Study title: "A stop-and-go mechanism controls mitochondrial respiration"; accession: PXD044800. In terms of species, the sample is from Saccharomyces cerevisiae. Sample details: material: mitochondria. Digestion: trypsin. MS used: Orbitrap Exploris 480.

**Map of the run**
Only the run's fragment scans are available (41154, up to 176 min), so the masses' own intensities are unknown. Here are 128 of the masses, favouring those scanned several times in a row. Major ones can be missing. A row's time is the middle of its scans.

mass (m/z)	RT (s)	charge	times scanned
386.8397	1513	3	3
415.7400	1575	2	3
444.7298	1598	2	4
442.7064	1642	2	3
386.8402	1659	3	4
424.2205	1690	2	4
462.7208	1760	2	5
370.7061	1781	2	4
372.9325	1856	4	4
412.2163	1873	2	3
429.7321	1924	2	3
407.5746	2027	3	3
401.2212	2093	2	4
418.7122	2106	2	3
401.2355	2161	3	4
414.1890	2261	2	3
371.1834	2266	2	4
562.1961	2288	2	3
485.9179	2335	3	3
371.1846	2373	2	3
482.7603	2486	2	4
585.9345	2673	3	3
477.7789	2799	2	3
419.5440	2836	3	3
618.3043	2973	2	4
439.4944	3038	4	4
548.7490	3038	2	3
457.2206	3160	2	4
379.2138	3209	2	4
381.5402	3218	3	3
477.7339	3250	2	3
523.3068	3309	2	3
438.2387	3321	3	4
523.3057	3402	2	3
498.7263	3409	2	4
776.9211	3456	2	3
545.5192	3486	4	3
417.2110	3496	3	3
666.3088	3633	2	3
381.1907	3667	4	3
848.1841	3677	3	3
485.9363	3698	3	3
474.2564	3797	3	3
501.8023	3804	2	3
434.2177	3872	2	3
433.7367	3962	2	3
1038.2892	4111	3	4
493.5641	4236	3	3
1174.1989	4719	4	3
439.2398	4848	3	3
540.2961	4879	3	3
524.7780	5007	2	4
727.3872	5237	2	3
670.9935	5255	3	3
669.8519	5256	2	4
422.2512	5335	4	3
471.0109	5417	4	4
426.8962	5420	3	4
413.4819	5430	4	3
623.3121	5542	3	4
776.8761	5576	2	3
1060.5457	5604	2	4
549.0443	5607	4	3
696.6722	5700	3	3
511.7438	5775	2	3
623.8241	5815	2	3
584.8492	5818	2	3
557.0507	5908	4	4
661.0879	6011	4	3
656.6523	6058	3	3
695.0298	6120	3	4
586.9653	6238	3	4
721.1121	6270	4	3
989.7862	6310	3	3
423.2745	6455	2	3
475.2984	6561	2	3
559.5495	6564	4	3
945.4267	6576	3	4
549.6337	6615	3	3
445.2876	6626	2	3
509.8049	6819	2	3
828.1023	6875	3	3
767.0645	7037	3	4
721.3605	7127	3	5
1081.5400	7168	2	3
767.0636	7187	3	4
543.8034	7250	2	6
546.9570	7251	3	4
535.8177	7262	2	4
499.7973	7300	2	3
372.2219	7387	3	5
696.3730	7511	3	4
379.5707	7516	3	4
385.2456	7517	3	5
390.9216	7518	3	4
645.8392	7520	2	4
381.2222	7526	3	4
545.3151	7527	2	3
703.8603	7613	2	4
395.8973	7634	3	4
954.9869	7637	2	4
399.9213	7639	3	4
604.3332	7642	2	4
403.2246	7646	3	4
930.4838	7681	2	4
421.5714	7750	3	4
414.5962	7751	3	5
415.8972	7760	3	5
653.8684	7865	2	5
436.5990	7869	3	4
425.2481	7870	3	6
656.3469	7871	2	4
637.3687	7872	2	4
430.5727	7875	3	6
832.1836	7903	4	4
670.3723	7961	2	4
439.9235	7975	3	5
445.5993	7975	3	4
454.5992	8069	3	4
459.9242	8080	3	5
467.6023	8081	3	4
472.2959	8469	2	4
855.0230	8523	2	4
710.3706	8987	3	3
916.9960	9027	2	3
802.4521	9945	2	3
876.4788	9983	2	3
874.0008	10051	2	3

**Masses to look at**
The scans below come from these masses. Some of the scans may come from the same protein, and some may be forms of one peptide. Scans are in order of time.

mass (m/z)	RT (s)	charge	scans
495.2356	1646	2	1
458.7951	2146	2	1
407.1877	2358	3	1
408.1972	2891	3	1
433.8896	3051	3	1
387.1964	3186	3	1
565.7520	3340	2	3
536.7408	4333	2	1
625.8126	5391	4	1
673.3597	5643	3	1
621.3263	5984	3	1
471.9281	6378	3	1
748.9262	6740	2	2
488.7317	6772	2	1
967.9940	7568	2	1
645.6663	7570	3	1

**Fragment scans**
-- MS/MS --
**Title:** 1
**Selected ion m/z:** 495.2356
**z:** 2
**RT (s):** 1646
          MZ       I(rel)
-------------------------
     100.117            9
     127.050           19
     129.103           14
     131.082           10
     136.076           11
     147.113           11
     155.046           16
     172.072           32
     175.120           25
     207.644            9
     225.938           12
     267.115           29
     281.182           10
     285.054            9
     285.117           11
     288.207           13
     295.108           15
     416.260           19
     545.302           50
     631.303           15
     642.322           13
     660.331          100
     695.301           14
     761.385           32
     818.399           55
Interpretation: GNGTDEQIR - 99%
Protein: Acyl-coenzyme A oxidase (POX1, P13711)
Assignments:
y1: 175.120
y2: 288.207
y3: 416.260
y4: 545.302
y5: 660.331
y6: 761.385
y7: 818.399
b2: 172.072
y5-18: 642.322
b2-17: 155.046

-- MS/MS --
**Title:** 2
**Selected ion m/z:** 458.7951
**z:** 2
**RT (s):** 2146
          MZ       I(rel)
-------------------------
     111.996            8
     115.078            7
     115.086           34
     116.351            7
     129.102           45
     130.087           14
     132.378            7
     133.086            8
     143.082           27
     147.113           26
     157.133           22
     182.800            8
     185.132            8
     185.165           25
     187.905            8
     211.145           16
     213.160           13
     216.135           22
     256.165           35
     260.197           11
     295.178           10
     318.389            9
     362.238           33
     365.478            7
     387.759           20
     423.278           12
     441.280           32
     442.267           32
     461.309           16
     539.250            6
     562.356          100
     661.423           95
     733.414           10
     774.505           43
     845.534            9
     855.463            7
Interpretation: AALVTVSKK - 99%
Protein: Acyl-coenzyme A oxidase (POX1, P13711)
Assignments:
y1: 147.113
y3: 362.238
y4: 461.309
y5: 562.356
y6: 661.423
y7: 774.505
y7^2+: 387.759
y8: 845.534
y8^2+: 423.278
b2: 143.082
b3: 256.165
y1-18: 129.102
y1-17: 130.087
a2: 115.086
int(LV-28): 185.165
int(LV): 213.160
int(SK): 216.135

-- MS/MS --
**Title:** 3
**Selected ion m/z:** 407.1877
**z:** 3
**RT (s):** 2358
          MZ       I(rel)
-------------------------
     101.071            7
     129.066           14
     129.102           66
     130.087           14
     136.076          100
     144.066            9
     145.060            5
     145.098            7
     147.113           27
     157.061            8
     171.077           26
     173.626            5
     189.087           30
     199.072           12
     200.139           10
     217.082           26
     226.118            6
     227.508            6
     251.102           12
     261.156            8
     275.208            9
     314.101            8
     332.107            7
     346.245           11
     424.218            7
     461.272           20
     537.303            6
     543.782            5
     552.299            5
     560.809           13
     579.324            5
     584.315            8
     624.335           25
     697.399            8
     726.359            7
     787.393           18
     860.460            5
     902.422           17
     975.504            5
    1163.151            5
Interpretation: TDTDYYDAKK - 99%
Protein: Acyl-coenzyme A oxidase (POX1, P13711)
Assignments:
y1: 147.113
y2: 275.208
y3: 346.245
y3^2+: 173.626
y4: 461.272
y5: 624.335
y6: 787.393
y7: 902.422
b2: 217.082
y1-18: 129.102
y1-17: 130.087
b2-18: 199.072
a2: 189.087
int(AK): 200.139
int(DTD): 332.107
imm(Y): 136.076

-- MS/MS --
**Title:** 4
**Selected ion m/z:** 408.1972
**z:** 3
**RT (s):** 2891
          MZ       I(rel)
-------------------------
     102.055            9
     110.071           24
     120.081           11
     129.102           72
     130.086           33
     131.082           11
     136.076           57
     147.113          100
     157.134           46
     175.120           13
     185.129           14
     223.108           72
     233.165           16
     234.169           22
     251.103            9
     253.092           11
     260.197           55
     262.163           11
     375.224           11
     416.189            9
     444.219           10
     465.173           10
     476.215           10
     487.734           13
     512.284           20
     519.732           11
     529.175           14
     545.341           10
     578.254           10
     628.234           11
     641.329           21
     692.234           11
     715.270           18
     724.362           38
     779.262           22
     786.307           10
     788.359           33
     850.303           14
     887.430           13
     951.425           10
Interpretation: LASYM(ox)EHDIK - 99%
Protein: Acyl-coenzyme A oxidase (POX1, P13711)
Assignments:
y1: 147.113
y2: 260.197
y3: 375.224
y4: 512.284
y5: 641.329
y6: 788.359
y7: 951.425
y7^2+: 476.215
y8^2+: 519.732
b2: 185.129
y1-18: 129.102
y1-17: 130.086
y6-64: 724.362
y7-64: 887.430
y7-64^2+: 444.219
y8-64^2+: 487.734
a2: 157.134
int(SY-28): 223.108
int(SY): 251.103
int(HD): 253.092
int(M(ox)EHD): 529.175
imm(E): 102.055
imm(H): 110.071
imm(Y): 136.076

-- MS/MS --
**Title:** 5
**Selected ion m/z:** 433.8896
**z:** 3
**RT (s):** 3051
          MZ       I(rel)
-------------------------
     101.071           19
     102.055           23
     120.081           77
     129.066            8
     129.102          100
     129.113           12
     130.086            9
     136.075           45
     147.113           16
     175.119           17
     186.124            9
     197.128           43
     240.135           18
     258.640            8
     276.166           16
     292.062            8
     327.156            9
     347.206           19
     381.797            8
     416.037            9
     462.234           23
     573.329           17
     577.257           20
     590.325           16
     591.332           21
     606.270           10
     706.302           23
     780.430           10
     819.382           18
Interpretation: unassigned

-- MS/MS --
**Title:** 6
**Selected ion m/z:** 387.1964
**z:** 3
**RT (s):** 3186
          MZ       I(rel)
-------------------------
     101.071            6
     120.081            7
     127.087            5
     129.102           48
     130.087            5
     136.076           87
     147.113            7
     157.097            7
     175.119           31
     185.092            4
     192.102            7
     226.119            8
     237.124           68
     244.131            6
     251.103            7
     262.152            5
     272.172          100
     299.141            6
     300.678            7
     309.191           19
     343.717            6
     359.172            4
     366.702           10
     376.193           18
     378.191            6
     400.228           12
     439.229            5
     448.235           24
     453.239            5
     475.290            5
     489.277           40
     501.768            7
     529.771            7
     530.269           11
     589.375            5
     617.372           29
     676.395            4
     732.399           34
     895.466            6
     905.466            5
Interpretation: TYYDKLNSR - 99%
Protein: Acyl-coenzyme A oxidase (POX1, P13711)
Assignments:
y1: 175.119
y2: 262.152
y3: 376.193
y4: 489.277
y5: 617.372
y5^2+: 309.191
y6: 732.399
y6^2+: 366.702
y7: 895.466
y7^2+: 448.235
y8^2+: 529.771
y5-17^2+: 300.678
y7-18^2+: 439.229
a2: 237.124
int(DK): 244.131
imm(Y): 136.076

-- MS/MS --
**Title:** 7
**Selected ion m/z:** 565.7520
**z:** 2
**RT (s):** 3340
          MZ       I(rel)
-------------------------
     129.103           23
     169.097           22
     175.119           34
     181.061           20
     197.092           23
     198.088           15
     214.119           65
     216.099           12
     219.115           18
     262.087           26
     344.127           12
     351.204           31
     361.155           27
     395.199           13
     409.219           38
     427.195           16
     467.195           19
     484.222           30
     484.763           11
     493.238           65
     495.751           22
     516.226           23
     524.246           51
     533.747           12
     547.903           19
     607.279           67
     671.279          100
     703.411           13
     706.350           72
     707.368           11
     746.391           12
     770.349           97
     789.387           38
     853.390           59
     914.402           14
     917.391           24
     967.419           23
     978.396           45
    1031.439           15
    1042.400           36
Interpretation: VNM(ox)VM(ox)DSFR - 99%
Protein: Acyl-coenzyme A oxidase (POX1, P13711)
Assignments:
y1: 175.119
y3: 409.219
y4: 524.246
y5: 671.279
y6: 770.349
y7: 917.391
y8: 1031.439
b2: 214.119
b3: 361.155
y6-64: 706.350
y7-64: 853.390
b2-17: 197.092
b3-17: 344.127

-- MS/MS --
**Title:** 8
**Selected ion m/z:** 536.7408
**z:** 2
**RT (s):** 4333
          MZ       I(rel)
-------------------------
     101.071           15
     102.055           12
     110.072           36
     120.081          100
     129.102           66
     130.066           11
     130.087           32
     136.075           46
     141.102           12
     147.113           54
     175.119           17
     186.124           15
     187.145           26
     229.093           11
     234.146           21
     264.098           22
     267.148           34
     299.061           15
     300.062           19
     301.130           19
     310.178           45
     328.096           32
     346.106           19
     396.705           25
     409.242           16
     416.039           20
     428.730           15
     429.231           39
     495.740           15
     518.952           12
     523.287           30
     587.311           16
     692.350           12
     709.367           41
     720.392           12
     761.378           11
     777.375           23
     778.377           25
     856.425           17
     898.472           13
Interpretation: ESM(ox)WNVYK - 99%
Protein: Acyl-coenzyme A oxidase (POX1, P13711)
Assignments:
y1: 147.113
y2: 310.178
y3: 409.242
y4: 523.287
y5: 709.367
y1-18: 129.102
y1-17: 130.087
b3-18: 346.106
a1: 102.055
imm(Y): 136.075

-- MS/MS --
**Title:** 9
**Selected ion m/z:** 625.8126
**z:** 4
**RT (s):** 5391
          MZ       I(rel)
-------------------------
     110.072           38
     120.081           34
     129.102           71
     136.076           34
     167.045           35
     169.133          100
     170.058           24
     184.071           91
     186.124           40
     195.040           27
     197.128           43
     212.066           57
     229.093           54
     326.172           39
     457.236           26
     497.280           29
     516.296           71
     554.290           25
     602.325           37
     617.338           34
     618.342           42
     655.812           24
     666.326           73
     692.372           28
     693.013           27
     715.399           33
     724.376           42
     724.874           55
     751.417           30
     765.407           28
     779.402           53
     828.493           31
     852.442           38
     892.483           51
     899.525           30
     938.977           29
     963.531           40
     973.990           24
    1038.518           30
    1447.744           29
Interpretation: NNPVEADGAGKPSYHALLSSM(ox)LGR - 90%
Protein: Acyl-coenzyme A oxidase (POX1, P13711)
Assignments:
y6: 666.326
y7: 779.402
y8: 892.483
y9: 963.531
y13: 1447.744
y13^2+: 724.376
y16^2+: 852.442
y19^2+: 973.990
y20^2+: 1038.518
b2: 229.093
y6-64: 602.325
y8-64: 828.493
y13-64^2+: 692.372
b2-17: 212.066
int(PVE): 326.172
imm(H): 110.072
imm(Y): 136.076
y13^2+ iso1: 724.874

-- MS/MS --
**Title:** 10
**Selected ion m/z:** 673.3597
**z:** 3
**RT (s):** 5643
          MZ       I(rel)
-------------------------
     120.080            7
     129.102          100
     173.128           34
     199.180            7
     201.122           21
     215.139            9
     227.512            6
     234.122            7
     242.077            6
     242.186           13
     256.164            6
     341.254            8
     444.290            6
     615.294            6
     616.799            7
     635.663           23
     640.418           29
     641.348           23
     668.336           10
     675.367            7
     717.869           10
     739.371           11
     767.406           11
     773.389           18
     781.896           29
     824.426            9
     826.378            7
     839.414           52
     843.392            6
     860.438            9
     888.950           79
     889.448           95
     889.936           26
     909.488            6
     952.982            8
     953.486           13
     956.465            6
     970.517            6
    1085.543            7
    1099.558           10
Interpretation: IKVDQVNTFLESSPERR - 90%
Protein: Acyl-coenzyme A oxidase (POX1, P13711)
Assignments:
y11^2+: 668.336
y12^2+: 717.869
y13^2+: 781.896
y14^2+: 839.414
y15^2+: 888.950
y16^2+: 952.982
y16^3+: 635.663
b2: 242.186
b3: 341.254
y7-17: 843.392
y8-17: 956.465
y13-17^2+: 773.389
imm(F): 120.080
y15^2+ iso1: 889.448
y16^2+ iso1: 953.486

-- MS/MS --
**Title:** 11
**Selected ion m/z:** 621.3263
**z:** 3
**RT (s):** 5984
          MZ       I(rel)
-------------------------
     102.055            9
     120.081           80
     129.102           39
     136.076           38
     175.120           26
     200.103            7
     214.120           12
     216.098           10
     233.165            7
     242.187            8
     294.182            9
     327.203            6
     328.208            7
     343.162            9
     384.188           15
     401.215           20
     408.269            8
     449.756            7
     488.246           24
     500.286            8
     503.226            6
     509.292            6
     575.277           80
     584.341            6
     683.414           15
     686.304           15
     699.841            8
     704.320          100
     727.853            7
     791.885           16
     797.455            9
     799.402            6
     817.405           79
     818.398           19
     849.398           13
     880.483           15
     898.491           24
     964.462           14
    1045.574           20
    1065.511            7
Interpretation: IKVDQVNTFLESSPER - 99%
Protein: Acyl-coenzyme A oxidase (POX1, P13711)
Assignments:
y1: 175.120
y3: 401.215
y4: 488.246
y5: 575.277
y6: 704.320
y7: 817.405
y8: 964.462
y9: 1065.511
b2: 242.187
b5: 584.341
b6: 683.414
b7: 797.455
b8: 898.491
b8^2+: 449.756
b9: 1045.574
y3-17: 384.188
y6-18: 686.304
y7-18: 799.402
b8-18: 880.483
int(VN): 214.120
int(NT): 216.098
int(VDQ): 343.162
imm(E): 102.055
imm(F): 120.081

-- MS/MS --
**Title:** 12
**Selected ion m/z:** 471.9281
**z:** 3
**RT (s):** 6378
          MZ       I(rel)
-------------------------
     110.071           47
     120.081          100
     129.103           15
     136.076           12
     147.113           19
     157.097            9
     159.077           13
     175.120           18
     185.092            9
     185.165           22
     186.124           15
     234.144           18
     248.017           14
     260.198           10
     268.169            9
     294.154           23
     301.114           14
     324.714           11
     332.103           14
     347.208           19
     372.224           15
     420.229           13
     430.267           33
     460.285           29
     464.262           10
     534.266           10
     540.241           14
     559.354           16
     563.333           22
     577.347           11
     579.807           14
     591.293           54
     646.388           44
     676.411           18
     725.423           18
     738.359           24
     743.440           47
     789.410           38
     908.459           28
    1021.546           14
Interpretation: VGVHLGLFGNC(cam)IK - 99%
Protein: Acyl-coenzyme A oxidase (POX1, P13711)
Assignments:
y1: 147.113
y2: 260.198
y3: 420.229
y4: 534.266
y5: 591.293
y6: 738.359
y8: 908.459
y9: 1021.546
y10^2+: 579.807
b2: 157.097
b6: 563.333
b7: 676.411
a2: 129.103
int(GVH): 294.154
int(GNC(cam)): 332.103
imm(H): 110.071
imm(F): 120.081

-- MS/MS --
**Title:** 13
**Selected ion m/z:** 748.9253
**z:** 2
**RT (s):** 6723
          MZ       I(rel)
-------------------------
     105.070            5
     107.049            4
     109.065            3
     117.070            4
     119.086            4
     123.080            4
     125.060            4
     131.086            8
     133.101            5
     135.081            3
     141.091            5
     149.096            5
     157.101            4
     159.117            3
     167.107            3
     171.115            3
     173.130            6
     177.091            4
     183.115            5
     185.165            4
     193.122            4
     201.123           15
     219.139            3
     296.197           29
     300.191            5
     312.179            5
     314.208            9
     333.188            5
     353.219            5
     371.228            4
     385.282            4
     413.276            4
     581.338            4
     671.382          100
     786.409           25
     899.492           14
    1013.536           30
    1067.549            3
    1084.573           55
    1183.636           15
Interpretation: LSLVANIDPQLGTR - 99%
Protein: Acyl-coenzyme A oxidase (POX1, P13711)
Assignments:
y3: 333.188
y6: 671.382
y7: 786.409
y8: 899.492
y9: 1013.536
y10: 1084.573
y11: 1183.636
b2: 201.123
b3: 314.208
b4: 413.276
y10-17: 1067.549
b2-18: 183.115
b3-18: 296.197
a2: 173.130
a4: 385.282
int(SLV): 300.191
int(SLVA): 371.228

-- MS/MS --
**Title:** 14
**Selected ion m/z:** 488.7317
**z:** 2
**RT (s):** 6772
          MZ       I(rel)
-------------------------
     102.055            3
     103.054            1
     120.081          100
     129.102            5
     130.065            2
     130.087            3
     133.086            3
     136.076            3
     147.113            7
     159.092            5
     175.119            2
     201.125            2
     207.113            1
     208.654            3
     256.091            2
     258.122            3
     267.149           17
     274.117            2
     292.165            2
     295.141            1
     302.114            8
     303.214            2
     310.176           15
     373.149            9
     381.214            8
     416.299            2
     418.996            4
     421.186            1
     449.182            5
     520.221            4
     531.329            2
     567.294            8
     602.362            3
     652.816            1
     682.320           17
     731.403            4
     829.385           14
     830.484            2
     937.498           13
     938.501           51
Interpretation: FFDIKC(triox)R - 80% / other - 20%
Protein: C-1-tetrahydrofolate synthase, mitochondrial (MIS1, P09440), if the peptide is right
Assignments:
y1: 175.119
y4: 567.294
y5: 682.320
y6: 829.385
b2: 295.141
a2: 267.149
imm(F): 120.081

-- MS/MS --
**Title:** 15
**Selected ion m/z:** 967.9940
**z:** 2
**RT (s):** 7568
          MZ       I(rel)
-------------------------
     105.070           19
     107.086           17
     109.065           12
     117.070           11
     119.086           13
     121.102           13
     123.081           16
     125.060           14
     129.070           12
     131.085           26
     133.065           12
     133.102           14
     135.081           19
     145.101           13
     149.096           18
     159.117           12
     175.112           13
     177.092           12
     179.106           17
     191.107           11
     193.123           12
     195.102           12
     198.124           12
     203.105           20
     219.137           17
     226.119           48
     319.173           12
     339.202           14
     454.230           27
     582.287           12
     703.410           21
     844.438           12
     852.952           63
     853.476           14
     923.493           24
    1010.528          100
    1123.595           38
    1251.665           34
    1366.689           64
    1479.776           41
Interpretation: TEPQLDQISGYSALLSGR - 99%
Protein: Acyl-coenzyme A oxidase (POX1, P13711)
Assignments:
y3: 319.173
y7: 703.410
y9: 923.493
y10: 1010.528
y11: 1123.595
y12: 1251.665
y13: 1366.689
y14: 1479.776
y16^2+: 852.952
y16-17^2+: 844.438
a2: 203.105
int(PQ-28): 198.124
int(PQ): 226.119
int(PQL): 339.202
int(PQLD): 454.230
int(PQLDQ): 582.287

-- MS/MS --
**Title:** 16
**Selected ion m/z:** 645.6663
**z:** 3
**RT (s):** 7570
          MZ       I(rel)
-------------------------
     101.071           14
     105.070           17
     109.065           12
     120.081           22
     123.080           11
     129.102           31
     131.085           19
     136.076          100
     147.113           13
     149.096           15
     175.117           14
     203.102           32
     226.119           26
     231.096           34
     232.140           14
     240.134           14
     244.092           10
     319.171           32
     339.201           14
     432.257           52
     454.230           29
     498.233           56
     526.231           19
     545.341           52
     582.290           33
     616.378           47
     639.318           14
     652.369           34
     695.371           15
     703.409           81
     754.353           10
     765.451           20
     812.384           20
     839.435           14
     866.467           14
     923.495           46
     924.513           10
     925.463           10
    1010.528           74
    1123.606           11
Same neutral mass as scan 15, in a different charge state and at about the same time. Recurring here: that scan's y3, y7, y9, y10 and y11.
Interpretation: TEPQLDQISGYSALLSGR - 99%
Protein: Acyl-coenzyme A oxidase (POX1, P13711)
Assignments:
y1: 175.117
y2: 232.140
y3: 319.171
y4: 432.257
y5: 545.341
y6: 616.378
y7: 703.409
y8: 866.467
y9: 923.495
y10: 1010.528
y11: 1123.606
b2: 231.096
b7: 812.384
b8: 925.463
a2: 203.102
int(PQ): 226.119
int(DQ): 244.092
int(PQL): 339.201
int(PQLD): 454.230
int(PQLDQ): 582.290
int(PQLDQI): 695.371
imm(Q): 101.071
imm(Y): 136.076

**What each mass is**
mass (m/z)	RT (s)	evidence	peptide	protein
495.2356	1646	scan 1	GNGTDEQIR	POX1
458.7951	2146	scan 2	AALVTVSKK	POX1
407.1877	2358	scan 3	TDTDYYDAKK	POX1
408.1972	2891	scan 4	LASYM(ox)EHDIK	POX1
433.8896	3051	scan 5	unlabelled	-
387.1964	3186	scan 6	TYYDKLNSR	POX1
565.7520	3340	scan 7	VNM(ox)VM(ox)DSFR	POX1
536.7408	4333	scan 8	ESM(ox)WNVYK	POX1
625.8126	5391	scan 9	NNPVEADGAGKPSYHALLSSM(ox)LGR	POX1
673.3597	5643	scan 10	IKVDQVNTFLESSPERR	POX1
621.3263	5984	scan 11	IKVDQVNTFLESSPER	POX1
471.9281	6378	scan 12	VGVHLGLFGNC(cam)IK	POX1
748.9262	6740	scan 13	LSLVANIDPQLGTR	POX1
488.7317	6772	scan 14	FFDIKC(triox)R (uncertain)	MIS1, if the peptide is right
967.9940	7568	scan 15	TEPQLDQISGYSALLSGR	POX1
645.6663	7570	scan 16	TEPQLDQISGYSALLSGR	POX1

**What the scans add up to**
- Scans 1, 2, 3, 4, 6, 7, 8, 9, 10, 11, 12, 13, 15 and 16: 13 peptides of Acyl-coenzyme A oxidase (POX1, P13711). These scans cover residues 29-45, 63-72, 86-95, 133-168, 321-347, 425-433, 597-605, 616-623 and 703-726 of its 748 residues.